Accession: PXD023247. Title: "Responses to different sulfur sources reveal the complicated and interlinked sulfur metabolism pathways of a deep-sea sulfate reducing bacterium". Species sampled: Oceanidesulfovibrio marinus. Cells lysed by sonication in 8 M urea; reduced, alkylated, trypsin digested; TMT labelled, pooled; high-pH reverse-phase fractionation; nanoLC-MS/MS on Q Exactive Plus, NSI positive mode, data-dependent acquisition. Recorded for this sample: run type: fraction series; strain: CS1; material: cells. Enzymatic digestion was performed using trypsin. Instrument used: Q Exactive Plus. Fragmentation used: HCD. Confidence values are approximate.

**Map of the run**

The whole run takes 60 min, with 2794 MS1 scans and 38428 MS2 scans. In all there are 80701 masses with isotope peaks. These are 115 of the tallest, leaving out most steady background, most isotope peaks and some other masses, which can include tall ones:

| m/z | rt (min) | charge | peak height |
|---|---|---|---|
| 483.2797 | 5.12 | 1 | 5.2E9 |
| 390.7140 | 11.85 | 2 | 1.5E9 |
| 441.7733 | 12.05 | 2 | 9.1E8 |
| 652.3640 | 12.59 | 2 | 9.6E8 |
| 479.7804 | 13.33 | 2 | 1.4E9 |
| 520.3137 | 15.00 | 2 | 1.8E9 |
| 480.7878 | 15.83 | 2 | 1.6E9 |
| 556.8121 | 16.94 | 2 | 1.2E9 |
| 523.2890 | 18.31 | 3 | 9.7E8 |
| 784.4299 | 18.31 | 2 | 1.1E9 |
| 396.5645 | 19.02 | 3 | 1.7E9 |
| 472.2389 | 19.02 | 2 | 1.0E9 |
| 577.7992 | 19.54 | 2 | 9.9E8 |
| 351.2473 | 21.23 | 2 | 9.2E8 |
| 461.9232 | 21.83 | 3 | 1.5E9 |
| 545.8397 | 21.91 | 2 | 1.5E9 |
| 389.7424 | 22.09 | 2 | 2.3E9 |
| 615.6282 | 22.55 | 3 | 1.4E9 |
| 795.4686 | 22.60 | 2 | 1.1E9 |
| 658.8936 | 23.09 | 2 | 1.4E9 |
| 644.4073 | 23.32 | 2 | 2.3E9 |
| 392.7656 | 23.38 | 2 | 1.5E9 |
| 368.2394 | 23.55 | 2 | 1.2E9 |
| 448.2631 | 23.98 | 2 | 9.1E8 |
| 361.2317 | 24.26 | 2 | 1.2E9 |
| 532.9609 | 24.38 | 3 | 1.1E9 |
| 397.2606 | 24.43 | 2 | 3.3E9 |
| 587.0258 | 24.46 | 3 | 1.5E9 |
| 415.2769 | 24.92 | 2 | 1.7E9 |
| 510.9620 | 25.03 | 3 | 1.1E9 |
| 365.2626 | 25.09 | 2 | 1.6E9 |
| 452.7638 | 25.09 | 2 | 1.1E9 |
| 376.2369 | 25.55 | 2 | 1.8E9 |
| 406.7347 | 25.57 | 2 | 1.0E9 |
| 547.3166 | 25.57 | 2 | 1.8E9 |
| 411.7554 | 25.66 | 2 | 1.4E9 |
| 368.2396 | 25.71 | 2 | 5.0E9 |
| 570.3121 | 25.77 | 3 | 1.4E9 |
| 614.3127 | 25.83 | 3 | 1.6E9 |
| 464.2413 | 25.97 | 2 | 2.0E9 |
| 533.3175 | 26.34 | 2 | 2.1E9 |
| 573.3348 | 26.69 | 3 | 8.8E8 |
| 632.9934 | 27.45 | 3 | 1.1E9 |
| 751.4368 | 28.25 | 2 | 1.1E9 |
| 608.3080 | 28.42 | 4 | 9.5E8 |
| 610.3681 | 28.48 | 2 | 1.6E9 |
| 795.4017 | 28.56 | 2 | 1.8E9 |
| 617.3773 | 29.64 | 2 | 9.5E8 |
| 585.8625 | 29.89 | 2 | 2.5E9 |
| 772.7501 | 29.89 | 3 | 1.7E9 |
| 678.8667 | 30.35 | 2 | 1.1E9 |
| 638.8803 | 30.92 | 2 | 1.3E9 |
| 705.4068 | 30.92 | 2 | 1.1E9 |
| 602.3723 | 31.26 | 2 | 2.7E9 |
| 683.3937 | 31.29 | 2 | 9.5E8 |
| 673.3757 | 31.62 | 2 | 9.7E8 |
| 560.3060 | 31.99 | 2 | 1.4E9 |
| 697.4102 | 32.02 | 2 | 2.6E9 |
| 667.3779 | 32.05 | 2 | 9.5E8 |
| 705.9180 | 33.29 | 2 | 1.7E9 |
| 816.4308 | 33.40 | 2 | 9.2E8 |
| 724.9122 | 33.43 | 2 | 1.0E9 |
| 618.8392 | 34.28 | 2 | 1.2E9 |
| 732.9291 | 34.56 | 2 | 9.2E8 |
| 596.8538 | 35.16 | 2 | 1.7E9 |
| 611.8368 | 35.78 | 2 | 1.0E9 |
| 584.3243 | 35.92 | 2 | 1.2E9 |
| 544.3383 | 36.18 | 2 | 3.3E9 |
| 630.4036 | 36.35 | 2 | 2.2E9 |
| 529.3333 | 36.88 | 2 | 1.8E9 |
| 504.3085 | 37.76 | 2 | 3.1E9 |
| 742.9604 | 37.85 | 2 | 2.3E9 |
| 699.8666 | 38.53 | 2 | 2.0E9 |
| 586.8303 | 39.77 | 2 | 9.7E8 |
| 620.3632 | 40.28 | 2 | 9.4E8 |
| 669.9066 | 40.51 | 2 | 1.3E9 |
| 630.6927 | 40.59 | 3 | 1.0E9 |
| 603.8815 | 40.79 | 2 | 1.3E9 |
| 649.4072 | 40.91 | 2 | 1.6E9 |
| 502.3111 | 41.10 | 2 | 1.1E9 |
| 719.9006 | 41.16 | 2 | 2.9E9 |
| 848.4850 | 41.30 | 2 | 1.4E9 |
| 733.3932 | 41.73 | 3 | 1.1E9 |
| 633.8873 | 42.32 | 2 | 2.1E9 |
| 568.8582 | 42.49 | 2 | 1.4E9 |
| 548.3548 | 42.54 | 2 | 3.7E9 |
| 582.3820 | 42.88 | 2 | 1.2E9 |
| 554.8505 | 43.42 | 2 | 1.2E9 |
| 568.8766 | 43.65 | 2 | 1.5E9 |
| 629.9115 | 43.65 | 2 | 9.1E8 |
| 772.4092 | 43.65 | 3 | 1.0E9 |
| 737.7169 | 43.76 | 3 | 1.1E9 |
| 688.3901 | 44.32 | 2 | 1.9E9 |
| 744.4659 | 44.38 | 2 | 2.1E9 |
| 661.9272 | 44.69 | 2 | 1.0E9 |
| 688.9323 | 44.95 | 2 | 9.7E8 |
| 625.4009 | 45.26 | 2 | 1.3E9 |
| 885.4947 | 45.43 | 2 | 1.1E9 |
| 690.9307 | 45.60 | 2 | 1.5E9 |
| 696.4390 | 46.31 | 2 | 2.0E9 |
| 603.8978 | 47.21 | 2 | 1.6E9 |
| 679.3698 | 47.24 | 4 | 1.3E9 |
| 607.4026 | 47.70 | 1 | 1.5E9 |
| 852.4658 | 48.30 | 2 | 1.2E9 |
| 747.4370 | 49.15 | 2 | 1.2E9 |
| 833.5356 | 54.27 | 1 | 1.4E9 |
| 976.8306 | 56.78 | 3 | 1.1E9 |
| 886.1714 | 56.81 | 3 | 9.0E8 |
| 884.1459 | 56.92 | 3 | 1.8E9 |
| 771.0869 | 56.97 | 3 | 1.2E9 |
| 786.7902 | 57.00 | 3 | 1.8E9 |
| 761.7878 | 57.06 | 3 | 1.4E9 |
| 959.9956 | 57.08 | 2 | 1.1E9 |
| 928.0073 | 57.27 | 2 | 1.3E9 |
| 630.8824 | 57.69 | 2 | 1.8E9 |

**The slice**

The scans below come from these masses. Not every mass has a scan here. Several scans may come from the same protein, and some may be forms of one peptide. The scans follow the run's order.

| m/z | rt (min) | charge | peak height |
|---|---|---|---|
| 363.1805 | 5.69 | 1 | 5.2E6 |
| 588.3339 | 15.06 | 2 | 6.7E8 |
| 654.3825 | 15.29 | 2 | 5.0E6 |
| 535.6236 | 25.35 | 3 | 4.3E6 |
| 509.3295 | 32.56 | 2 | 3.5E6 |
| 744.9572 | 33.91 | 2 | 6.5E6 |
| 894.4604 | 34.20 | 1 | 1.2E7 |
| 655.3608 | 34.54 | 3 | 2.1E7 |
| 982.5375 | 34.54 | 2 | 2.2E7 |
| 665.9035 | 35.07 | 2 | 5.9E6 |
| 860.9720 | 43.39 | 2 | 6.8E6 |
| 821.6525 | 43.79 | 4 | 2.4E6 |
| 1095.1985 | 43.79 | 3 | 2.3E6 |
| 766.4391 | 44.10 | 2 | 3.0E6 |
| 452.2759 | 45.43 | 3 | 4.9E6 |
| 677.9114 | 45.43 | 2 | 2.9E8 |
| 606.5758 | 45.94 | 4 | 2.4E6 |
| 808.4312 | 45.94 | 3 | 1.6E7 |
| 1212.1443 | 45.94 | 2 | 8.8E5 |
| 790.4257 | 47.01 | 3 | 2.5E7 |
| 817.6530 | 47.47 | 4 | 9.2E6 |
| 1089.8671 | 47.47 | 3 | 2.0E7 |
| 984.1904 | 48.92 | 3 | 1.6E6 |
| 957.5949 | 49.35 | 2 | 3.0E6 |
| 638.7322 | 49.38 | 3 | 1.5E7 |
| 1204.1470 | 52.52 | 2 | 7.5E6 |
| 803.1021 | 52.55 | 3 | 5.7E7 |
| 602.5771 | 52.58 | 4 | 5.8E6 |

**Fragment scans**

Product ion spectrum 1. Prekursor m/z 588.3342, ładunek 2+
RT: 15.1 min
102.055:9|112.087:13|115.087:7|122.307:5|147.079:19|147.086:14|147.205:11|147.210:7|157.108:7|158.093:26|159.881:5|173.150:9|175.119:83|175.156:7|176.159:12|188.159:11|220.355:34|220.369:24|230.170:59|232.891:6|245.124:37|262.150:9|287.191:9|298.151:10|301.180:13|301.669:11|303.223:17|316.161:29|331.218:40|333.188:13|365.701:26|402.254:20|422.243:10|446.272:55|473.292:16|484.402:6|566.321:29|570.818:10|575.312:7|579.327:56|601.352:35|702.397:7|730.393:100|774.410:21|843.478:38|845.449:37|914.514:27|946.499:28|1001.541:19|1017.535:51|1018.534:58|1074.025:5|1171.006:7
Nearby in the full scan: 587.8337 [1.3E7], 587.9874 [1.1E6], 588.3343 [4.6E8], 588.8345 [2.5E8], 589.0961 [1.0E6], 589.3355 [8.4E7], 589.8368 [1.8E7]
Proposed peptides:
  (tmt)-TAAQELASR | 0.99
Protein: 3-oxoacyl-[acyl-carrier-protein] reductase (fabG, A0ABX6NDE0)
Fragment ions: 175.12: y1, 262.15: y2, 333.19: y3, 446.27: y4, 575.31: y5, 774.41: y7, 845.45: y8, 331.22: b1, 402.25: b2, 473.29: b3, 601.35: b4, 730.39: b5, 843.48: b6, 914.51: b7, 1001.54: b8, 157.11: y1-18, 158.09: y1-17, 245.12: y2-17, 316.16: y3-17, 303.22: a1, 702.40: a5, 579.33: precursor-18^2, 102.06: E immonium, 112.09: R-17 immonium, 230.17: tag ion

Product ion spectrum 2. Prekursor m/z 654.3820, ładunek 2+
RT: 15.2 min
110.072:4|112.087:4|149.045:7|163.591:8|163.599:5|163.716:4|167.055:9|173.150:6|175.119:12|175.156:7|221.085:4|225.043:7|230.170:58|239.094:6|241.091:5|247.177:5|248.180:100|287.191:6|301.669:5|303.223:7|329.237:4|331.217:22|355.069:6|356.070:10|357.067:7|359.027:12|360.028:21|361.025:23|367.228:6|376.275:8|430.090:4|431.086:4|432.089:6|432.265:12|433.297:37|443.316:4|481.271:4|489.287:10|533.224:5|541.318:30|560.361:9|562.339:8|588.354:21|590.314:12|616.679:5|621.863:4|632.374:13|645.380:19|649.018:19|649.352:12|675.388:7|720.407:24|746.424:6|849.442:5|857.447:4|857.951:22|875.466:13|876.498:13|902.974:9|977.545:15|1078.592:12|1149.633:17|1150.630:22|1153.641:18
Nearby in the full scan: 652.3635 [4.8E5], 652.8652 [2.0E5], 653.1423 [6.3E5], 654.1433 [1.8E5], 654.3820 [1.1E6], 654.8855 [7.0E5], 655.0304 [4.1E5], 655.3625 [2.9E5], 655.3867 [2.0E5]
Proposed peptides:
  (tmt)-TTGVSAEGK(tmt) | 0.99
Protein: Pyridoxal phosphate-dependent aminotransferase (E8L03_14165, A0ABX6NHG1)
Fragment ions: 376.28: y1, 433.30: y2, 562.34: y3, 720.41: y5, 876.50: y7, 977.55: y8, 331.22: b1, 432.27: b2, 489.29: b3, 588.35: b4, 675.39: b5, 746.42: b6, 875.47: b7, 303.22: a1, 560.36: a4, 645.38: precursor-18^2, 230.17: tag ion

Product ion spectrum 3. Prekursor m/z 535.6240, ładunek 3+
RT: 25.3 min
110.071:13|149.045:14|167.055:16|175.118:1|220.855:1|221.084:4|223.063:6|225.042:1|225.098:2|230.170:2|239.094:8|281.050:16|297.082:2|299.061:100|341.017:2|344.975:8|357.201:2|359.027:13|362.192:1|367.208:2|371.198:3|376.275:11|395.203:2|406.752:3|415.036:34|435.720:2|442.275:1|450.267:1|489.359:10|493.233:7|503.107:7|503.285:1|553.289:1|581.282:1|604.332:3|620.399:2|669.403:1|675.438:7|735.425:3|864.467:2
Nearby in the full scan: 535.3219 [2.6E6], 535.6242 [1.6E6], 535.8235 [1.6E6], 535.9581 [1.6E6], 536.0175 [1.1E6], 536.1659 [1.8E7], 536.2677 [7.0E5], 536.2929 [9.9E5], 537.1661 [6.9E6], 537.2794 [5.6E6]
Proposed peptides:
  (tmt)-C(cam)LTHEDMIK(tmt) | 0.99
Protein: Pyridoxal phosphate-dependent aminotransferase (E8L03_14165, A0ABX6NHG1)
Fragment ions: 376.28: y1, 489.36: y2, 620.40: y3, 735.43: y4, 864.47: y5, 503.29: b2, 604.33: b3, 371.20: b4^2, 435.72: b5^2, 493.23: b6^2, 362.19: b4-18^2, 110.07: H immonium, 230.17: tag ion

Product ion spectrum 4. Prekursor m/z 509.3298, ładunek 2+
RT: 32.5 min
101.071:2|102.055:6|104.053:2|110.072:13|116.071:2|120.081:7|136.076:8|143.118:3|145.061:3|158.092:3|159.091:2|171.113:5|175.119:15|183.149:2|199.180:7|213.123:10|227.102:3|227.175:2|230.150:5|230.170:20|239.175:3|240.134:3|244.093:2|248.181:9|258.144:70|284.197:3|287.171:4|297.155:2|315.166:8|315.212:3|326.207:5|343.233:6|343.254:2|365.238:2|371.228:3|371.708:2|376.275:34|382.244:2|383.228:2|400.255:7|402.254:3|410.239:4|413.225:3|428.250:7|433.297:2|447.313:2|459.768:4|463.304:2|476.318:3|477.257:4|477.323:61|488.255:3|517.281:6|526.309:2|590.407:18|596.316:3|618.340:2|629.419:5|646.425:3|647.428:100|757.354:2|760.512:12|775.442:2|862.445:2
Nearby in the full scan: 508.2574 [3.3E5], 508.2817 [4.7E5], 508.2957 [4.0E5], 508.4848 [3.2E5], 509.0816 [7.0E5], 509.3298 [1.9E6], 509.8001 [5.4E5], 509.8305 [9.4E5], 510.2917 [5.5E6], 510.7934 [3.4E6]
Proposed peptides:
  SGLIGLTK(tmt) | 0.99
Protein: 3-oxoacyl-[acyl-carrier-protein] reductase (fabG, A0ABX6NDE0)
Fragment ions: 376.28: y1, 477.32: y2, 590.41: y3, 647.43: y4, 760.51: y5, 145.06: b2, 258.14: b3, 371.23: b4, 428.25: b5, 629.42: y4-18, 315.21: y4-18^2, 240.13: b3-18, 410.24: b5-18, 230.15: a3, 343.23: a4, 400.26: a5, 143.12: internal-GL-28, 171.11: internal-GL, 199.18: internal-LI-28, 227.18: internal-LI, 284.20: internal-GLI, 230.17: tag ion

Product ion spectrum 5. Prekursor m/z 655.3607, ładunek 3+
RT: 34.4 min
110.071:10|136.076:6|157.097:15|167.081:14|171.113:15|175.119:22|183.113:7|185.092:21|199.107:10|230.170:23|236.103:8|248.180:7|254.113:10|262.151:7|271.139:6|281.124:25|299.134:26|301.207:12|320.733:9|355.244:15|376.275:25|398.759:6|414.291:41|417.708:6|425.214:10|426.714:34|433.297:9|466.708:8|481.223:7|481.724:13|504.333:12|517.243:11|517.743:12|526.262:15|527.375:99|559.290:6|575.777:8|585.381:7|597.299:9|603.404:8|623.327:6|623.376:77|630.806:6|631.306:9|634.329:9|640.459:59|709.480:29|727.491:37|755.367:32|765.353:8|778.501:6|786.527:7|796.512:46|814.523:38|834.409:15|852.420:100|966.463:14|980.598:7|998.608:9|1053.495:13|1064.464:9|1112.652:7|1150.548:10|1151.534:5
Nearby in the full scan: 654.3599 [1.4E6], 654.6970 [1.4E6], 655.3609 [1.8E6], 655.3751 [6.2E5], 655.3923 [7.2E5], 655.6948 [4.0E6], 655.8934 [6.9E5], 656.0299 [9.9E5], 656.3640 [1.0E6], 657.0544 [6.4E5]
Proposed peptides:
  (tmt)-AIIISSPSNPTGATYSR | 0.99
Protein: Pyridoxal phosphate-dependent aminotransferase (E8L03_14165, A0ABX6NHG1)
Fragment ions: 175.12: y1, 262.15: y2, 425.21: y3, 526.26: y4, 597.30: y5, 755.37: y7, 852.42: y8, 426.71: y8^2, 966.46: y9, 1053.50: y10, 1150.55: y11, 575.78: y11^2, 301.21: b1, 414.29: b2, 527.38: b3, 640.46: b4, 727.49: b5, 814.52: b6, 998.61: b8, 1112.65: b9, 834.41: y8-18, 417.71: y8-18^2, 709.48: b5-18, 796.51: b6-18, 980.60: b8-18, 786.53: a6, 157.10: internal-SP-28, 167.08: internal-SP-18, 171.11: internal-PT-28, 185.09: internal-SP, 199.11: internal-PT, 281.12: internal-PSN-18, 299.13: internal-PSN, 136.08: Y immonium, 230.17: tag ion

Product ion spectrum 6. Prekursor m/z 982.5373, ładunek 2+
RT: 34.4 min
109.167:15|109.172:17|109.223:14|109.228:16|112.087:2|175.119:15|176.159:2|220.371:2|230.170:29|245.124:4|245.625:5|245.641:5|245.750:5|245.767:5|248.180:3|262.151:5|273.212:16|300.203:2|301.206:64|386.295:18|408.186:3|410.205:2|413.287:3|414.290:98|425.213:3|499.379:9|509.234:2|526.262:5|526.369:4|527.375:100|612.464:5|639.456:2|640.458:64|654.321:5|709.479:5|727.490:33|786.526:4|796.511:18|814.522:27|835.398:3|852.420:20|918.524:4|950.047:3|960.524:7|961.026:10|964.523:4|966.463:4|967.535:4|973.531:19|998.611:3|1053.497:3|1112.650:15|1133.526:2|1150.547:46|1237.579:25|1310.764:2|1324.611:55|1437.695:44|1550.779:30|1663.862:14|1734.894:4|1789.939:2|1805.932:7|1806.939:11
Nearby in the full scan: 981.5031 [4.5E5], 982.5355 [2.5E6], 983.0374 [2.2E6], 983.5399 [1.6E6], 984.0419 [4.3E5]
The same neutral mass as scan 5, at another charge and at about the same time. The peaks in common include scan 5's y1, y2, y3, y4, y8, y9, y10 and y11.
Proposed peptides:
  (tmt)-AIIISSPSNPTGATYSR | 0.99
Protein: Pyridoxal phosphate-dependent aminotransferase (E8L03_14165, A0ABX6NHG1)
Fragment ions: 175.12: y1, 262.15: y2, 425.21: y3, 526.26: y4, 654.32: y6, 852.42: y8, 966.46: y9, 1053.50: y10, 1150.55: y11, 1237.58: y12, 1324.61: y13, 1437.70: y14, 1550.78: y15, 1663.86: y16, 301.21: b1, 414.29: b2, 527.38: b3, 640.46: b4, 727.49: b5, 814.52: b6, 998.61: b8, 1112.65: b9, 1789.94: b16, 245.12: y2-17, 408.19: y3-17, 509.23: y4-17, 835.40: y8-17, 1133.53: y11-17, 709.48: b5-18, 796.51: b6-18, 273.21: a1, 386.30: a2, 499.38: a3, 612.46: a4, 786.53: a6, 973.53: precursor-18^2, 112.09: R-17 immonium, 230.17: tag ion

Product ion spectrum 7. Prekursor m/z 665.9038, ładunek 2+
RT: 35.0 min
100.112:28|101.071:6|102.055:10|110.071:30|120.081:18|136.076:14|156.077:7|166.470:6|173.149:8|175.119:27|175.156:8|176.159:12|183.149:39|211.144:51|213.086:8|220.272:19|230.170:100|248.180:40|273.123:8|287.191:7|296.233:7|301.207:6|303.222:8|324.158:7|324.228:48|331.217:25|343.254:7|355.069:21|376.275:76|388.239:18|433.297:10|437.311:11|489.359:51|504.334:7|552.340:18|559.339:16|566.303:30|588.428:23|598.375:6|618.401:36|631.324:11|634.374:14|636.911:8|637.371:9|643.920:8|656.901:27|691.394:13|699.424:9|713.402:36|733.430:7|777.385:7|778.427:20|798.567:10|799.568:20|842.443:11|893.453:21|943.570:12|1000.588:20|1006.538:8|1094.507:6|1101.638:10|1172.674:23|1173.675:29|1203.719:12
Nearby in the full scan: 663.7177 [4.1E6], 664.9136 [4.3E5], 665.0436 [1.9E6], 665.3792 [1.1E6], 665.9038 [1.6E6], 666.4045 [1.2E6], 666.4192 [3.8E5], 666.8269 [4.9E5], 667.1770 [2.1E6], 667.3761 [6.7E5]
Proposed peptides:
  (tmt)-TGPLDELK(tmt) | 0.99
Protein: Pyridoxal phosphate-dependent aminotransferase (E8L03_14165, A0ABX6NHG1)
Fragment ions: 376.28: y1, 489.36: y2, 618.40: y3, 733.43: y4, 943.57: y6, 1000.59: y7, 331.22: b1, 388.24: b2, 598.38: b4, 713.40: b5, 842.44: b6, 303.22: a1, 656.90: precursor-18^2, 102.06: E immonium, 230.17: tag ion

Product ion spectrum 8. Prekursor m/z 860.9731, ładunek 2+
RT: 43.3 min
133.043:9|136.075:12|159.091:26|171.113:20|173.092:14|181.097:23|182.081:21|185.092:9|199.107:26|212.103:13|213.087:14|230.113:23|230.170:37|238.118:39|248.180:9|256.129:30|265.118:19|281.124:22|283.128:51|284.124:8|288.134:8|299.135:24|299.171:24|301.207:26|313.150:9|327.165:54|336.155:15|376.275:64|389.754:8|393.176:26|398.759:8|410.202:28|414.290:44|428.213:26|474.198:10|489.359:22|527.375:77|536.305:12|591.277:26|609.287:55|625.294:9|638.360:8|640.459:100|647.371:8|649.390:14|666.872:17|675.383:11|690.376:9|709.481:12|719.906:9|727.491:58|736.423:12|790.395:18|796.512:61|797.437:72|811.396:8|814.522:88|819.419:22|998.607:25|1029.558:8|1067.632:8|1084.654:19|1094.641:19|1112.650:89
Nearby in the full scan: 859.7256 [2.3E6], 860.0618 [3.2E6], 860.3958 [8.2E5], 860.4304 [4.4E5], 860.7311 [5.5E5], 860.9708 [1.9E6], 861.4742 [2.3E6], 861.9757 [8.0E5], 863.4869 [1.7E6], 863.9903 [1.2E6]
Against scan 6, the neutral mass is about 243.13 Da lighter. The peaks in common include scan 6's b1, b2, b3, b4, b5, b6, b8 and b9. Shifted by that mass: scan 6's y3 to 182.08 (y1 here), y4 to 283.13 (y2 here), y8 to 609.29 (y6 here).
Proposed peptides:
  (tmt)-AIIISSPSNPTGATY | 0.99
Protein: Pyridoxal phosphate-dependent aminotransferase (E8L03_14165, A0ABX6NHG1)
Fragment ions: 182.08: y1, 283.13: y2, 609.29: y6, 301.21: b1, 414.29: b2, 527.38: b3, 640.46: b4, 727.49: b5, 814.52: b6, 998.61: b8, 1112.65: b9, 265.12: y2-18, 336.16: y3-18, 393.18: y4-18, 591.28: y6-18, 709.48: b5-18, 796.51: b6-18, 1094.64: b9-18, 1084.65: a9, 171.11: internal-PT-28, 173.09: internal-AT, 181.10: internal-PT-18, 185.09: internal-SP, 199.11: internal-PT, 212.10: internal-NP, 230.11: internal-TGA, 238.12: internal-PTG-18, 256.13: internal-PTG, 281.12: internal-PSN-18, 299.14: internal-PSN, 313.15: internal-NPT, 327.17: internal-PTGA, 428.21: internal-PTGAT, 136.08: Y immonium, 230.17: tag ion

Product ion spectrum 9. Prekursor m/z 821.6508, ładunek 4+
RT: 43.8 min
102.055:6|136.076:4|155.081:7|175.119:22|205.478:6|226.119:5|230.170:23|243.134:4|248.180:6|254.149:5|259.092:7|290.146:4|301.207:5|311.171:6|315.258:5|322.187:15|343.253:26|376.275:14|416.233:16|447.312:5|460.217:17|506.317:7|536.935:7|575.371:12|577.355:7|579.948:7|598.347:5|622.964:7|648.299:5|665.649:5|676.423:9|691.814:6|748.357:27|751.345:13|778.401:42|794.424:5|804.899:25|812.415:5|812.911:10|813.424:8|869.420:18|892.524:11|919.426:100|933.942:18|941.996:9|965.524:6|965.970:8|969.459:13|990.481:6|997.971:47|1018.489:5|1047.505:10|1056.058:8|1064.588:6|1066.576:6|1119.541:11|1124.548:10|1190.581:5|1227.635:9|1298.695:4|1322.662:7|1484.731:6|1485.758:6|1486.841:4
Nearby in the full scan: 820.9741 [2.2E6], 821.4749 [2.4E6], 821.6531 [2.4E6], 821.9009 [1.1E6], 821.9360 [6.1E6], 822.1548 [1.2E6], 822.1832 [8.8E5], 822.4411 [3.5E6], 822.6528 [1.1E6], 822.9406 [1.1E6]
Proposed peptides:
  (tmt)-RPDSTTM(ox)C(cam)TSLLEEAGVATVPGAAFGEDR | 0.98
Protein: Pyridoxal phosphate-dependent aminotransferase (E8L03_14165, A0ABX6NHG1)
Fragment ions: 175.12: y1, 290.15: y2, 919.43: y9, 460.22: y9^2, 1018.49: y10, 1119.54: y11, 1190.58: y12, 598.35: b3, 648.30: b9^2, 691.81: b10^2, 748.36: b11^2, 804.90: b12^2, 869.42: b13^2, 933.94: b14^2, 969.46: b15^2, 997.97: b16^2, 1047.51: b17^2, 1124.55: b19-18^2, 155.08: internal-PG, 226.12: internal-PGA, 243.13: internal-LE, 254.15: internal-VPG, 259.09: internal-EE, 102.06: E immonium, 230.17: tag ion
Apparently also in the isolation window: (tmt)-LYAVFQDQAK(tmt) (2+), giving 376.28: y1, 447.31: y2, 506.32: b2, 575.37: y3, 577.36: b3, 676.42: b4, 965.52: y6, 1064.59: y7, 1066.58: b7, 1298.70: y9

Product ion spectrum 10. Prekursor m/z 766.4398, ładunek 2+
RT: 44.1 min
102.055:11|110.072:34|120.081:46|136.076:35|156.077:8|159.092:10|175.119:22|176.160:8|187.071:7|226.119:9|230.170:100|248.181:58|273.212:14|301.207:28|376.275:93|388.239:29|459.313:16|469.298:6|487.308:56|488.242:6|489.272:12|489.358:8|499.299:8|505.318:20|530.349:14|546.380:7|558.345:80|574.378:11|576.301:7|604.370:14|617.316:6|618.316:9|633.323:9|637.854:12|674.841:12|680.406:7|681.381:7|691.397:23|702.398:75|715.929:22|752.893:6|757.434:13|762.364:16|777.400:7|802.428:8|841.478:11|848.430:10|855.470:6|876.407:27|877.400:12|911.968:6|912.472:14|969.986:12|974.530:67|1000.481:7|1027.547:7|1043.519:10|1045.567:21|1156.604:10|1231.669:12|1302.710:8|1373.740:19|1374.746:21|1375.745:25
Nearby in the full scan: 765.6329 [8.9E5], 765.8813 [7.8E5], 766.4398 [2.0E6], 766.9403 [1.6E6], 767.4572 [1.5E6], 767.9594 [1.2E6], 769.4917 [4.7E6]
Proposed peptides:
  (tmt)-ASVAPWWEK(tmt) | 0.99
Protein: Pyridoxal phosphate-dependent aminotransferase (E8L03_14165, A0ABX6NHG1)
Fragment ions: 376.28: y1, 505.32: y2, 691.40: y3, 974.53: y5, 1045.57: y6, 1231.67: y8, 301.21: b1, 388.24: b2, 487.31: b3, 558.35: b4, 841.48: b6, 1027.55: b7, 1156.60: b8, 469.30: b3-18, 273.21: a1, 459.31: a3, 530.35: a4, 757.43: precursor-18^2, 102.06: E immonium, 159.09: W immonium, 230.17: tag ion

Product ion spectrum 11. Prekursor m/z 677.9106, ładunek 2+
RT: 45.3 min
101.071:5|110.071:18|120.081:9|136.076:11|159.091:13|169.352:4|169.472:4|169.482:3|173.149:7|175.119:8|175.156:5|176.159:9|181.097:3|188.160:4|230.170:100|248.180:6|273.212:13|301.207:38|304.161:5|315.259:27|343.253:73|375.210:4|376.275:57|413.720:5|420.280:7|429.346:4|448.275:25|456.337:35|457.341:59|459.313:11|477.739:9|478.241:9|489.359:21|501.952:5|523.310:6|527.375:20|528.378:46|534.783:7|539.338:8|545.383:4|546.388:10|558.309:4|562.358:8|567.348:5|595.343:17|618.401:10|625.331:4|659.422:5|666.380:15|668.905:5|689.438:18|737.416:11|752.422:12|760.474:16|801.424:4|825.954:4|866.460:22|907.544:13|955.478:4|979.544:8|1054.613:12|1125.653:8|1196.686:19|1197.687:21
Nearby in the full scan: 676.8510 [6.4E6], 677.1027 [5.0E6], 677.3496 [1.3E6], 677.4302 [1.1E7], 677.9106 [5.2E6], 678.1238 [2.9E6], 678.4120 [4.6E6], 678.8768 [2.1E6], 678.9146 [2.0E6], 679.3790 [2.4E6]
Proposed peptides:
  (tmt)-AFFAAEIK(tmt) | 0.99
Protein: 3-oxoacyl-[acyl-carrier-protein] reductase (fabG, A0ABX6NDE0)
Fragment ions: 376.28: y1, 489.36: y2, 618.40: y3, 689.44: y4, 760.47: y5, 907.54: y6, 1054.61: y7, 301.21: b1, 448.28: b2, 595.34: b3, 666.38: b4, 737.42: b5, 866.46: b6, 979.54: b7, 273.21: a1, 420.28: a2, 567.35: a3, 668.91: precursor-18^2, 120.08: F immonium, 230.17: tag ion

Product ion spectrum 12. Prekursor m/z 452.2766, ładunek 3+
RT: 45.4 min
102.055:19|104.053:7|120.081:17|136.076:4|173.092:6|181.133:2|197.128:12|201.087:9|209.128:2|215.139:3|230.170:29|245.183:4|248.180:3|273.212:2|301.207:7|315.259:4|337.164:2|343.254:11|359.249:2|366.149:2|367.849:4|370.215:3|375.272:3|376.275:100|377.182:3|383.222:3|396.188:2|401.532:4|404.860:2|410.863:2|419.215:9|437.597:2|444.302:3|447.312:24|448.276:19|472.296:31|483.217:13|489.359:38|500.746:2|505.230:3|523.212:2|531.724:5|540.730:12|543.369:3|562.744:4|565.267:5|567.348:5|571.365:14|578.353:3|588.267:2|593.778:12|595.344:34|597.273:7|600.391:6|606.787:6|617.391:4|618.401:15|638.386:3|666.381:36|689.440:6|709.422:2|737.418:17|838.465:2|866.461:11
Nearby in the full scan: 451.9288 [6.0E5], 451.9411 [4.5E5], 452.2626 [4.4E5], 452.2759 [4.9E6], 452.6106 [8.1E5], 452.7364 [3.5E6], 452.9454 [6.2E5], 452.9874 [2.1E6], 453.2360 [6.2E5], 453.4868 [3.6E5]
Same neutral mass as scan 11, in a different charge state and at about the same time. Recurring here: scan 11's b3, b4, b5, b6, y1, y2, y3 and y4.
Proposed peptides:
  (tmt)-AFFAAEIK(tmt) | 0.99
Protein: 3-oxoacyl-[acyl-carrier-protein] reductase (fabG, A0ABX6NDE0)
Fragment ions: 376.28: y1, 489.36: y2, 245.18: y2^2, 618.40: y3, 689.44: y4, 301.21: b1, 448.28: b2, 595.34: b3, 666.38: b4, 737.42: b5, 866.46: b6, 359.25: y1-17, 600.39: y3-18, 273.21: a1, 567.35: a3, 638.39: a4, 709.42: a5, 838.47: a6, 173.09: internal-AE-28, 201.09: internal-AE, 102.06: E immonium, 120.08: F immonium, 230.17: tag ion

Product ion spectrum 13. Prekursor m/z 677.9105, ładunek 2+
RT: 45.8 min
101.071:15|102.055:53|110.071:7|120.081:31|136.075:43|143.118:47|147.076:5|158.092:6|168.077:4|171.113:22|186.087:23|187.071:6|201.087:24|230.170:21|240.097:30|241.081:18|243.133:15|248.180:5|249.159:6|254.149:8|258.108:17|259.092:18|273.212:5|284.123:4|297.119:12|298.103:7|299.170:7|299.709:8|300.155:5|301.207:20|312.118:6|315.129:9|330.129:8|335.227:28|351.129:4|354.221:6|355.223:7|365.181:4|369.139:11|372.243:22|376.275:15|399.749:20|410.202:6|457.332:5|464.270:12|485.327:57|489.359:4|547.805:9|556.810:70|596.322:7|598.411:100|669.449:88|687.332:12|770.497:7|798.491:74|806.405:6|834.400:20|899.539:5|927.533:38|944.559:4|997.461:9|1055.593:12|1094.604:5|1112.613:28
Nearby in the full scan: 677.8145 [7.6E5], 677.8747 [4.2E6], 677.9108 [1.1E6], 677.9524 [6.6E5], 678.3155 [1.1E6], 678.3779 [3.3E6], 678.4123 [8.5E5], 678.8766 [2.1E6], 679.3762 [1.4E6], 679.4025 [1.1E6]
The same precursor as scan 11. Recurring here: scan 11's b1, y1 and y2.
Proposed peptides:
  (tmt)-AFFAAEIK(tmt) | 0.90
Protein: 3-oxoacyl-[acyl-carrier-protein] reductase (fabG, A0ABX6NDE0)
Fragment ions: 376.28: y1, 489.36: y2, 301.21: b1, 273.21: a1, 102.06: E immonium, 120.08: F immonium, 230.17: tag ion

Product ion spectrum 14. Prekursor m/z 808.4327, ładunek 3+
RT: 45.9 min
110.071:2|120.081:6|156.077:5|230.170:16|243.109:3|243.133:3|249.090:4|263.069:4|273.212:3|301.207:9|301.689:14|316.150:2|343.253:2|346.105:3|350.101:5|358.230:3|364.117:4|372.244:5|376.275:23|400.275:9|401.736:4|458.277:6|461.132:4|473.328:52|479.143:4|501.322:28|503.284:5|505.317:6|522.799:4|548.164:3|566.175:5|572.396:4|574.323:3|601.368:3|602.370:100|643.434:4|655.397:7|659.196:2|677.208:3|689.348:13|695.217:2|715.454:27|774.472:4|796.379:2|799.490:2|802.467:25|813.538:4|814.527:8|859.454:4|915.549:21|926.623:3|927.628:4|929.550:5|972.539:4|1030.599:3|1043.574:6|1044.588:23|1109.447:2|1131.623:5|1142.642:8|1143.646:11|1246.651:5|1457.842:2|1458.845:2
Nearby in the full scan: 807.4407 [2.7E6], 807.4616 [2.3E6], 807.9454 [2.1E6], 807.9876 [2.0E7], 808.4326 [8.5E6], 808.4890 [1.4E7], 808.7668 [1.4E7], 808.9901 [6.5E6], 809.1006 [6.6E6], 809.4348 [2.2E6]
Proposed peptides:
  (tmt)-AVTPGFIESDM(ox)TDVLPEK(tmt) | 0.99
Protein: 3-oxoacyl-[acyl-carrier-protein] reductase (fabG, A0ABX6NDE0)
Fragment ions: 376.28: y1, 505.32: y2, 602.37: y3, 301.69: y3^2, 715.45: y4, 358.23: y4^2, 814.53: y5, 929.55: y6, 1030.60: y7, 301.21: b1, 400.28: b2, 501.32: b3, 655.40: b5, 802.47: b6, 915.55: b7, 1044.59: b8, 1131.62: b9, 1246.65: b10, 273.21: a1, 473.33: a3, 774.47: a6, 243.13: internal-IE, 249.09: internal-M(ox)T, 263.07: internal-DM(ox), 316.15: internal-TDV, 346.11: internal-DM(ox)T-18, 350.10: internal-SDM(ox), 364.12: internal-DM(ox)T, 479.14: internal-ESDM(ox), 120.08: F immonium, 230.17: tag ion

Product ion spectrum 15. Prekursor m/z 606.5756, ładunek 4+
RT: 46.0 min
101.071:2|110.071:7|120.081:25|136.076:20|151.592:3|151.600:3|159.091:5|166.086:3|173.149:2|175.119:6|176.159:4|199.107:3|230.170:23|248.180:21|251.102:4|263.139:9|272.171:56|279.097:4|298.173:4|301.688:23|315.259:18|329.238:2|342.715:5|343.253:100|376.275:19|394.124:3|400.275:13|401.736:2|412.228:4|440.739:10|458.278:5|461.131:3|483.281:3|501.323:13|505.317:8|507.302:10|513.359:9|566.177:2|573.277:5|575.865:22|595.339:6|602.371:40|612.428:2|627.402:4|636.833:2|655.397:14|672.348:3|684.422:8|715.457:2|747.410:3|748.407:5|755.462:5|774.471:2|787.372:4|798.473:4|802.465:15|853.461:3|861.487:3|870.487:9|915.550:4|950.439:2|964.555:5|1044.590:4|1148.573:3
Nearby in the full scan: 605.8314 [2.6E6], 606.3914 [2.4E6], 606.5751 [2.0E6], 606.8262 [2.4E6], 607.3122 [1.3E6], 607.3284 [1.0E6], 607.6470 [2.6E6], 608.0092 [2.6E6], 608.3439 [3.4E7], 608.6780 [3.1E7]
The same neutral mass as scan 14, at another charge and at about the same time. Recurring here: scan 14's b6, b7, b8, y1, y2, y3, y3^2 and y4.
Proposed peptides:
  (tmt)-AVTPGFIESDM(ox)TDVLPEK(tmt) | 0.99
Protein: 3-oxoacyl-[acyl-carrier-protein] reductase (fabG, A0ABX6NDE0)
Fragment ions: 376.28: y1, 505.32: y2, 602.37: y3, 301.69: y3^2, 715.46: y4, 400.28: b2, 501.32: b3, 655.40: b5, 802.47: b6, 915.55: b7, 1044.59: b8, 627.40: a5, 774.47: a6, 120.08: F immonium, 230.17: tag ion

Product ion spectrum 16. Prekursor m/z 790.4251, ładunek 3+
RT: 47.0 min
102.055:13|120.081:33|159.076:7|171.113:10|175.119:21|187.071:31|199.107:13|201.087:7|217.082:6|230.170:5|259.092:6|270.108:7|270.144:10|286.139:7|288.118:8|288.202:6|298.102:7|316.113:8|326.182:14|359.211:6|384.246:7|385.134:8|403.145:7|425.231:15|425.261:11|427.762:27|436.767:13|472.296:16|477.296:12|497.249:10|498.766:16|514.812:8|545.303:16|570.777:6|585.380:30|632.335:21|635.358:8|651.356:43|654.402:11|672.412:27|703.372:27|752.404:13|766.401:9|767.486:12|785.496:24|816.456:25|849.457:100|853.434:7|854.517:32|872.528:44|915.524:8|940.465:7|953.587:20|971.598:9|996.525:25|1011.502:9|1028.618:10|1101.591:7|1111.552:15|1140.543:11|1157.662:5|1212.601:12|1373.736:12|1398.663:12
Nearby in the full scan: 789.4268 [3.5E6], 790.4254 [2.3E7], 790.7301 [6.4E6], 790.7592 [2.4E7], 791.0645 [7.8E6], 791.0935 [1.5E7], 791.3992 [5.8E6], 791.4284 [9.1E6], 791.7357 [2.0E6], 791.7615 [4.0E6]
Proposed peptides:
  (tmt)-EIISLSVGETDFPTPEHIR | 0.99
Protein: Pyridoxal phosphate-dependent aminotransferase (E8L03_14165, A0ABX6NHG1)
Fragment ions: 175.12: y1, 288.20: y2, 425.26: y3, 651.36: y5, 326.18: y5^2, 752.40: y6, 849.46: y7, 425.23: y7^2, 996.53: y8, 498.77: y8^2, 1111.55: y9, 1212.60: y10, 1398.66: y12, 359.21: b1, 472.30: b2, 585.38: b3, 672.41: b4, 785.50: b5, 872.53: b6, 971.60: b7, 1028.62: b8, 1157.66: b9, 1373.74: b11, 654.40: b4-18, 767.49: b5-18, 854.52: b6-18, 953.59: b7-18, 159.08: internal-GE-28, 171.11: internal-PT-28, 187.07: internal-GE, 199.11: internal-PT, 217.08: internal-TD, 270.11: internal-GET-18, 286.14: internal-VGE, 288.12: internal-GET, 403.15: internal-GETD, 102.06: E immonium, 120.08: F immonium, 230.17: tag ion
Apparently also in the isolation window: (tmt)-LYEMSSAEEGEVLASGLAER (3+), giving 545.30: y5, 632.34: y6, 635.36: b3, 703.37: y7, 766.40: b4, 816.46: y8, 853.43: b5, 915.52: y9, 940.47: b6, 1011.50: b7, 1101.59: y11, 1140.54: b8

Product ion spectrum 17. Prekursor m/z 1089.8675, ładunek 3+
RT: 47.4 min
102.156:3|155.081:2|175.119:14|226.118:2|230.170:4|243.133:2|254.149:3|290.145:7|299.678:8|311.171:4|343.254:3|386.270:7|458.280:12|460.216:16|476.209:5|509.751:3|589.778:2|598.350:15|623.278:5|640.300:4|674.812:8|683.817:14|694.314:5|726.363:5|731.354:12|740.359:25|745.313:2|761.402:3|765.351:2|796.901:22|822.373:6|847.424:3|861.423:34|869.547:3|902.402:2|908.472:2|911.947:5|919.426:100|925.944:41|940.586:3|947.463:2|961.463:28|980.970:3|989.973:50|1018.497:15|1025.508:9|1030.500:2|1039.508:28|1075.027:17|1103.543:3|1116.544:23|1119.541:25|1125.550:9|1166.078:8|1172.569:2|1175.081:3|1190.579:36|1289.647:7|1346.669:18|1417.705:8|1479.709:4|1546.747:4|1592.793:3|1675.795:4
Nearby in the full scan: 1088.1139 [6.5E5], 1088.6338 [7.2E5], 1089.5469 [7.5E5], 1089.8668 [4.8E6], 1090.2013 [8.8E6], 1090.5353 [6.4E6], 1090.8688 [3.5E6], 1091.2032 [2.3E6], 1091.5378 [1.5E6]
Compared with scan 9, this peptide measures about 15.99 Da lighter. Shared peaks include that scan's b3, y1, y2, y9, y9^2, y10, y11 and y12. Shifted by that mass, divided by the ion's charge: scan 9's b9^2 to 640.30, b10^2 to 683.82, b11^2 to 740.36, b12^2 to 796.90, b13^2 to 861.42.
Proposed peptides:
  (tmt)-RPDSTTMC(cam)TSLLEEAGVATVPGAAFGEDR | 0.99
Protein: Pyridoxal phosphate-dependent aminotransferase (E8L03_14165, A0ABX6NHG1)
Fragment ions: 175.12: y1, 290.15: y2, 476.21: y4, 623.28: y5, 694.31: y6, 765.35: y7, 822.37: y8, 919.43: y9, 460.22: y9^2, 1018.50: y10, 509.75: y10^2, 1119.54: y11, 1190.58: y12, 1289.65: y13, 1346.67: y14, 1417.71: y15, 1546.75: y16, 1675.80: y17, 386.27: b1, 598.35: b3, 299.68: b3^2, 589.78: b8^2, 640.30: b9^2, 683.82: b10^2, 1479.71: b11, 740.36: b11^2, 1592.79: b12, 796.90: b12^2, 861.42: b13^2, 925.94: b14^2, 961.46: b15^2, 989.97: b16^2, 1039.51: b17^2, 1075.03: b18^2, 1125.55: b19^2, 1175.08: b20^2, 902.40: y9-17, 1172.57: y12-18, 674.81: b10-18^2, 731.35: b11-18^2, 980.97: b16-18^2, 1030.50: b17-18^2, 1116.54: b19-18^2, 1166.08: b20-18^2, 155.08: internal-PG, 226.12: internal-PGA, 243.13: internal-LE, 254.15: internal-VPG, 230.17: tag ion

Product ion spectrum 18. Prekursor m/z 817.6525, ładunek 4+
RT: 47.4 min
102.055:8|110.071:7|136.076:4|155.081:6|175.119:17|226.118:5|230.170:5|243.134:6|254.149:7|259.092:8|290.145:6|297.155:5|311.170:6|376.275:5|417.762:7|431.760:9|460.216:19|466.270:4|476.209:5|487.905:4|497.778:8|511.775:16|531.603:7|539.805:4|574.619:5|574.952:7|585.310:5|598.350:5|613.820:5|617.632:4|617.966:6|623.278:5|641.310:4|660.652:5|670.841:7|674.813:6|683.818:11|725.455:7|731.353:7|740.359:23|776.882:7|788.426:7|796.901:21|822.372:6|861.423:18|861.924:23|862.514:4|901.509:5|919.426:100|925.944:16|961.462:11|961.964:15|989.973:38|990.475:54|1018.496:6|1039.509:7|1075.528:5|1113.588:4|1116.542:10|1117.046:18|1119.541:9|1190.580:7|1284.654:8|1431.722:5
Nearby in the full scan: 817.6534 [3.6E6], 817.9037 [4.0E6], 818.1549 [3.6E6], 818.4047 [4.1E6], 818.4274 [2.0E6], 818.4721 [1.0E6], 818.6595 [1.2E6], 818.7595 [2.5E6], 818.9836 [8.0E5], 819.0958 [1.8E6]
Same neutral mass as scan 17, at another charge and at about the same time. Shared peaks include scan 17's y4, y5, y8, y9, y9^2, y10, y11 and y12.
Proposed peptides:
  (tmt)-RPDSTTMC(cam)TSLLEEAGVATVPGAAFGEDR | 0.99
Protein: Pyridoxal phosphate-dependent aminotransferase (E8L03_14165, A0ABX6NHG1)
Fragment ions: 175.12: y1, 290.15: y2, 476.21: y4, 623.28: y5, 822.37: y8, 919.43: y9, 460.22: y9^2, 1018.50: y10, 1119.54: y11, 1190.58: y12, 598.35: b3, 683.82: b10^2, 740.36: b11^2, 796.90: b12^2, 861.42: b13^2, 925.94: b14^2, 961.46: b15^2, 989.97: b16^2, 1039.51: b17^2, 674.81: b10-18^2, 731.35: b11-18^2, 1116.54: b19-18^2, 1117.05: b19-17^2, 155.08: internal-PG, 226.12: internal-PGA, 243.13: internal-LE, 254.15: internal-VPG, 259.09: internal-EE, 297.16: internal-PGAA, 102.06: E immonium, 230.17: tag ion, 861.92: b13^2 iso1, 961.96: b15^2 iso1, 990.48: b16^2 iso1

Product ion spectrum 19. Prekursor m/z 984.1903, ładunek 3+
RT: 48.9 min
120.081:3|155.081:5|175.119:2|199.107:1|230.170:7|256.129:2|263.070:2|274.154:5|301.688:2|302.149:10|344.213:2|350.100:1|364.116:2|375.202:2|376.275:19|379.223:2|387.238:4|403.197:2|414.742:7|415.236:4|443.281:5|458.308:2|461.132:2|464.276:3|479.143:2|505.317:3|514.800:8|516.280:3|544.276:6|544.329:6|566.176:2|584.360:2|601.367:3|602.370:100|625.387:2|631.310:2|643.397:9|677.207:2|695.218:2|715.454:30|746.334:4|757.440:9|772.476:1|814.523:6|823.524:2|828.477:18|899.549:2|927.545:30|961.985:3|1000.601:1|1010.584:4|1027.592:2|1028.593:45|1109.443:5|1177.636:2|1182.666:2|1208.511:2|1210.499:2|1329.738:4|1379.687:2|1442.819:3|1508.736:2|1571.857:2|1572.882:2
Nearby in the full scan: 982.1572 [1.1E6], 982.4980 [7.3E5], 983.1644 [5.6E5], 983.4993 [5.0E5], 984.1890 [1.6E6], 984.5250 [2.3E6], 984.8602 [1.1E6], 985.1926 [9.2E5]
Compared with scan 14, the neutral mass is about 527.27 Da heavier. Shared peaks include that scan's y1, y2, y3, y3^2, y4 and y5. Shifted by that mass: scan 14's b1 to 828.48 (b6 here), b2 to 927.55 (b7 here), b3 to 1028.59 (b8 here), b5 to 1182.67 (b10 here), b6 to 1329.74 (b11 here).
Proposed peptides:
  (tmt)-NVTVNAVTPGFIESDM(ox)TDVLPEK(tmt) | 0.99
Protein: 3-oxoacyl-[acyl-carrier-protein] reductase (fabG, A0ABX6NDE0)
Fragment ions: 376.28: y1, 505.32: y2, 602.37: y3, 301.69: y3^2, 715.45: y4, 814.52: y5, 1177.64: y8, 1379.69: y10, 1508.74: y11, 961.99: y15^2, 344.21: b1, 443.28: b2, 544.33: b3, 643.40: b4, 757.44: b5, 828.48: b6, 927.55: b7, 1028.59: b8, 1182.67: b10, 1329.74: b11, 1442.82: b12, 1571.86: b13, 584.36: y3-18, 625.39: b4-18, 1010.58: b8-18, 899.55: a7, 1000.60: a8, 155.08: internal-PG, 199.11: internal-TP, 256.13: internal-TPG, 263.07: internal-DM(ox), 302.15: internal-PGF, 350.10: internal-SDM(ox), 364.12: internal-DM(ox)T, 403.20: internal-TPGF, 415.24: internal-PGFI, 479.14: internal-ESDM(ox), 544.28: internal-PGFIE, 631.31: internal-PGFIES, 120.08: F immonium, 230.17: tag ion

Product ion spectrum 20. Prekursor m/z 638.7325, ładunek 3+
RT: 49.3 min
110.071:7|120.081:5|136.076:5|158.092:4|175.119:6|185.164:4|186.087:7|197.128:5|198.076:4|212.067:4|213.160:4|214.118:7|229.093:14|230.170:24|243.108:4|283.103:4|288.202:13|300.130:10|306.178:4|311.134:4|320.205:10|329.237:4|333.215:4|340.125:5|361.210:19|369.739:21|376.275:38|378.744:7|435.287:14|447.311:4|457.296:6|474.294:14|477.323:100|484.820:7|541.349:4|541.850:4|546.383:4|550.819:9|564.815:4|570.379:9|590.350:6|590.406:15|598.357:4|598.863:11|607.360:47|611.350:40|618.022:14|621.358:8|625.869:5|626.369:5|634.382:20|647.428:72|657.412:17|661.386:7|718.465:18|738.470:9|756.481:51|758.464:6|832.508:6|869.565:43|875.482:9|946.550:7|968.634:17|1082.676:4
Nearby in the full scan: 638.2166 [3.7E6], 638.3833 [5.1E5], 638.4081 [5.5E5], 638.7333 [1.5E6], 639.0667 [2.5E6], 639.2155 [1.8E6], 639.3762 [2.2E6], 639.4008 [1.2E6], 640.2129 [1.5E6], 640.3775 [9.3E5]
Proposed peptides:
  (tmt)-VQLSVLVNNAGITK(tmt) | 0.99
Protein: 3-oxoacyl-[acyl-carrier-protein] reductase (fabG, A0ABX6NDE0)
Fragment ions: 376.28: y1, 477.32: y2, 590.41: y3, 647.43: y4, 718.47: y5, 832.51: y6, 946.55: y7, 329.24: b1, 457.30: b2, 570.38: b3, 657.41: b4, 756.48: b5, 869.57: b6, 968.63: b7, 1082.68: b8, 738.47: b5-18, 158.09: internal-NA-28, 185.16: internal-VL-28, 186.09: internal-NA, 213.16: internal-VL, 214.12: internal-VN, 229.09: internal-NN, 243.11: internal-NAG, 300.13: internal-NNA, 230.17: tag ion

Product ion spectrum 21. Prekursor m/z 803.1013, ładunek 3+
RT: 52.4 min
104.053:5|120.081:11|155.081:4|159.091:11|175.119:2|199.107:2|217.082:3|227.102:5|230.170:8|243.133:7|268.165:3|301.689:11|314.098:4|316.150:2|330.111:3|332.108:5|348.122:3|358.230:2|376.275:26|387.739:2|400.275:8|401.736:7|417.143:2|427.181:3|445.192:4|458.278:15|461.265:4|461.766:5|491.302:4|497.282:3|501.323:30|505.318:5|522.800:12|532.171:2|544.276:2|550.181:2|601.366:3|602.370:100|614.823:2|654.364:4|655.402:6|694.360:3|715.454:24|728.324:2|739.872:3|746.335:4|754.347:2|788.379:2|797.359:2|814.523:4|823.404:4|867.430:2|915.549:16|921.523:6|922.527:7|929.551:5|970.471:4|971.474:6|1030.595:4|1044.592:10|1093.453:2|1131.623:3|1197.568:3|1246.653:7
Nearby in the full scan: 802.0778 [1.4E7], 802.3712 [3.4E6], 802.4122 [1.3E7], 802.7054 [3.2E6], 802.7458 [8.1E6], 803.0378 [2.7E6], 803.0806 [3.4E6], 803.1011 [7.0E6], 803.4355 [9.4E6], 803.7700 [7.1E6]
Relative to scan 15, this peptide measures about 15.99 Da lighter. The peaks in common include scan 15's b5, b7, b8, y1, y2, y3, y3^2 and y4.
Proposed peptides:
  (tmt)-AVTPGFIESDMTDVLPEK(tmt) | 0.99
Protein: 3-oxoacyl-[acyl-carrier-protein] reductase (fabG, A0ABX6NDE0)
Fragment ions: 376.28: y1, 505.32: y2, 602.37: y3, 301.69: y3^2, 715.45: y4, 358.23: y4^2, 814.52: y5, 929.55: y6, 1030.60: y7, 400.28: b2, 501.32: b3, 655.40: b5, 915.55: b7, 1044.59: b8, 1131.62: b9, 1246.65: b10, 155.08: internal-PG, 199.11: internal-TP, 217.08: internal-ES, 227.10: internal-PE, 243.13: internal-IE, 314.10: internal-ESD-18, 316.15: internal-TDV, 330.11: internal-DMT-18, 332.11: internal-ESD, 348.12: internal-DMT, 445.19: internal-IESD, 544.28: internal-PGFIE, 104.05: M immonium, 120.08: F immonium, 230.17: tag ion

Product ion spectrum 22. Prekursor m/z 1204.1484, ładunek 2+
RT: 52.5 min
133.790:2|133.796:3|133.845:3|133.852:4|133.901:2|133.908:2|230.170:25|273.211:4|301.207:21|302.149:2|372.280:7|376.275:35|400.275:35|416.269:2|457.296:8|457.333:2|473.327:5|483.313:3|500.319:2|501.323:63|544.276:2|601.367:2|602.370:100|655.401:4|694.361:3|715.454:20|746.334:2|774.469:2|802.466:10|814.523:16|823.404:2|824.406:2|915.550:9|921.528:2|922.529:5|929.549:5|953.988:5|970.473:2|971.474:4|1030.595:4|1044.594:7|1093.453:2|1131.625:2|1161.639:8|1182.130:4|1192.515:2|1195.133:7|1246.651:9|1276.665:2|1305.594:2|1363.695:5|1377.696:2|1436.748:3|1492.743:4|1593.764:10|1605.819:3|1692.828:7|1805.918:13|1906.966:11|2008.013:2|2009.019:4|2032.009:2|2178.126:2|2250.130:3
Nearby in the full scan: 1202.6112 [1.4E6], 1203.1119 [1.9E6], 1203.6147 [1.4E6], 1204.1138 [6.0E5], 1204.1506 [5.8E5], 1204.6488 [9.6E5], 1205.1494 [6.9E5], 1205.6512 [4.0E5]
The same neutral mass as scan 21, in a different charge state and at about the same time. Shared peaks include scan 21's b9, b10, y1, y3, y4, y5, y6 and y7.
Proposed peptides:
  (tmt)-AVTPGFIESDMTDVLPEK(tmt) | 0.99
Protein: 3-oxoacyl-[acyl-carrier-protein] reductase (fabG, A0ABX6NDE0)
Fragment ions: 376.28: y1, 602.37: y3, 715.45: y4, 814.52: y5, 929.55: y6, 1030.60: y7, 1161.64: y8, 1276.67: y9, 1363.70: y10, 1492.74: y11, 1605.82: y12, 1906.97: y15, 953.99: y15^2, 2008.01: y16, 301.21: b1, 400.28: b2, 501.32: b3, 655.40: b5, 802.47: b6, 915.55: b7, 1044.59: b8, 1131.63: b9, 1246.65: b10, 1377.70: b11, 1593.76: b13, 1692.83: b14, 1805.92: b15, 2032.01: b17, 483.31: b3-18, 273.21: a1, 372.28: a2, 473.33: a3, 774.47: a6, 1195.13: precursor-18^2, 302.15: internal-PGF, 544.28: internal-PGFIE, 230.17: tag ion, 2009.02: y16 iso1

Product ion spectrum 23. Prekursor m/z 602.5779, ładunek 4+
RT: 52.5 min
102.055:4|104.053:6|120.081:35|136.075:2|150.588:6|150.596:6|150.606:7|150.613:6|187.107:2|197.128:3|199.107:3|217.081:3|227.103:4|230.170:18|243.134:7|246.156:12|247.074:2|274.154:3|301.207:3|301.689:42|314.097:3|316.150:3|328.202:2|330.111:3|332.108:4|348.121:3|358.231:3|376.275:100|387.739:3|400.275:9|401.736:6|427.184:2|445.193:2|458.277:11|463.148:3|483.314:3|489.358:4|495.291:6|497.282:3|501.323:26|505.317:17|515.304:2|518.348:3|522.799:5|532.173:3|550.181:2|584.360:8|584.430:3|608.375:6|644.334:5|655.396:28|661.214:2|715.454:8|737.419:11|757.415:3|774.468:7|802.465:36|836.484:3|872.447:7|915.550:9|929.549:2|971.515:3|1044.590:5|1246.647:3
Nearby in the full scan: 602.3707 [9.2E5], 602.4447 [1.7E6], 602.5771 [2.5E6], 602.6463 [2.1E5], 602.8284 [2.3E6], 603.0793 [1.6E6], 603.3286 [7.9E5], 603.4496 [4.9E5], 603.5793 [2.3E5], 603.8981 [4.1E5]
The same neutral mass as scan 22, at another charge and at about the same time. Recurring here: that scan's b5, b6, b7, b8, b10, y1, y4 and y6.
Proposed peptides:
  (tmt)-AVTPGFIESDMTDVLPEK(tmt) | 0.99
Protein: 3-oxoacyl-[acyl-carrier-protein] reductase (fabG, A0ABX6NDE0)
Fragment ions: 376.28: y1, 505.32: y2, 301.69: y3^2, 715.45: y4, 358.23: y4^2, 929.55: y6, 301.21: b1, 400.28: b2, 501.32: b3, 655.40: b5, 802.47: b6, 915.55: b7, 1044.59: b8, 1246.65: b10, 584.36: y3-18, 483.31: b3-18, 774.47: a6, 199.11: internal-TP, 217.08: internal-ES, 227.10: internal-PE, 243.13: internal-IE, 247.07: internal-DM, 314.10: internal-ESD-18, 316.15: internal-TDV, 330.11: internal-DMT-18, 332.11: internal-ESD, 348.12: internal-DMT, 445.19: internal-IESD, 463.15: internal-ESDM, 102.06: E immonium, 104.05: M immonium, 120.08: F immonium, 230.17: tag ion

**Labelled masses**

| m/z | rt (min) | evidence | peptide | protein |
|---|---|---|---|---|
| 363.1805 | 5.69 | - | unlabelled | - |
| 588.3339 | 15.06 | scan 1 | (tmt)-TAAQELASR | fabG |
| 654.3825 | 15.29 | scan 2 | (tmt)-TTGVSAEGK(tmt) | Pyridoxal phosphate-dependent aminotransferase (A0ABX6NHG1) |
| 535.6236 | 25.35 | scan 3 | (tmt)-C(cam)LTHEDMIK(tmt) | Pyridoxal phosphate-dependent aminotransferase (A0ABX6NHG1) |
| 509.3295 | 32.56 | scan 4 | SGLIGLTK(tmt) | fabG |
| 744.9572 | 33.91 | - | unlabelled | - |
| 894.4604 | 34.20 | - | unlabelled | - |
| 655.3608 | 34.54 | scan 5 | (tmt)-AIIISSPSNPTGATYSR | Pyridoxal phosphate-dependent aminotransferase (A0ABX6NHG1) |
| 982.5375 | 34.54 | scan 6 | (tmt)-AIIISSPSNPTGATYSR | Pyridoxal phosphate-dependent aminotransferase (A0ABX6NHG1) |
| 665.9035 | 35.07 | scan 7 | (tmt)-TGPLDELK(tmt) | Pyridoxal phosphate-dependent aminotransferase (A0ABX6NHG1) |
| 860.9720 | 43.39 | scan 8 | (tmt)-AIIISSPSNPTGATY | Pyridoxal phosphate-dependent aminotransferase (A0ABX6NHG1) |
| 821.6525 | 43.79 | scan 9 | (tmt)-RPDSTTM(ox)C(cam)TSLLEEAGVATVPGAAFGEDR | Pyridoxal phosphate-dependent aminotransferase (A0ABX6NHG1) |
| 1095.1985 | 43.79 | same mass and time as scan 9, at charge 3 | (tmt)-RPDSTTM(ox)C(cam)TSLLEEAGVATVPGAAFGEDR | Pyridoxal phosphate-dependent aminotransferase (A0ABX6NHG1) |
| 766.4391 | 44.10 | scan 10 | (tmt)-ASVAPWWEK(tmt) | Pyridoxal phosphate-dependent aminotransferase (A0ABX6NHG1) |
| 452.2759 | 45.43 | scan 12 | (tmt)-AFFAAEIK(tmt) | fabG |
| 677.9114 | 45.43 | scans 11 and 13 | (tmt)-AFFAAEIK(tmt) | fabG |
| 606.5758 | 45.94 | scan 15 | (tmt)-AVTPGFIESDM(ox)TDVLPEK(tmt) | fabG |
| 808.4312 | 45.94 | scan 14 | (tmt)-AVTPGFIESDM(ox)TDVLPEK(tmt) | fabG |
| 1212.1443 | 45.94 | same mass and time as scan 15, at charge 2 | (tmt)-AVTPGFIESDM(ox)TDVLPEK(tmt) | fabG |
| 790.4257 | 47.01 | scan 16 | (tmt)-EIISLSVGETDFPTPEHIR | Pyridoxal phosphate-dependent aminotransferase (A0ABX6NHG1) |
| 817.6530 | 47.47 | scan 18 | (tmt)-RPDSTTMC(cam)TSLLEEAGVATVPGAAFGEDR | Pyridoxal phosphate-dependent aminotransferase (A0ABX6NHG1) |
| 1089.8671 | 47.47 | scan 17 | (tmt)-RPDSTTMC(cam)TSLLEEAGVATVPGAAFGEDR | Pyridoxal phosphate-dependent aminotransferase (A0ABX6NHG1) |
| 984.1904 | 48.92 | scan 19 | (tmt)-NVTVNAVTPGFIESDM(ox)TDVLPEK(tmt) | fabG |
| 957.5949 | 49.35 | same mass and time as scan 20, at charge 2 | (tmt)-VQLSVLVNNAGITK(tmt) | fabG |
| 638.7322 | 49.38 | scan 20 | (tmt)-VQLSVLVNNAGITK(tmt) | fabG |
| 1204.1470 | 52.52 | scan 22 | (tmt)-AVTPGFIESDMTDVLPEK(tmt) | fabG |
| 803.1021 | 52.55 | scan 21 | (tmt)-AVTPGFIESDMTDVLPEK(tmt) | fabG |
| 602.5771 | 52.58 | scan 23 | (tmt)-AVTPGFIESDMTDVLPEK(tmt) | fabG |

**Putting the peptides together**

- Scans 1, 4, 11, 12, 13, 14, 15, 19, 20, 21, 22 and 23: 6 peptides of 3-oxoacyl-[acyl-carrier-protein] reductase (fabG, A0ABX6NDE0). These scans cover residues 72-79, 82-95 and 160-199 of its 247 residues.
- Scans 2, 3, 5, 6, 7, 8, 9, 10, 16, 17 and 18: 8 peptides of Pyridoxal phosphate-dependent aminotransferase (E8L03_14165, A0ABX6NHG1). These scans cover residues 31-49, 83-91, 166-182, 216-224, 249-257, 283-290 and 336-364 of its 391 residues.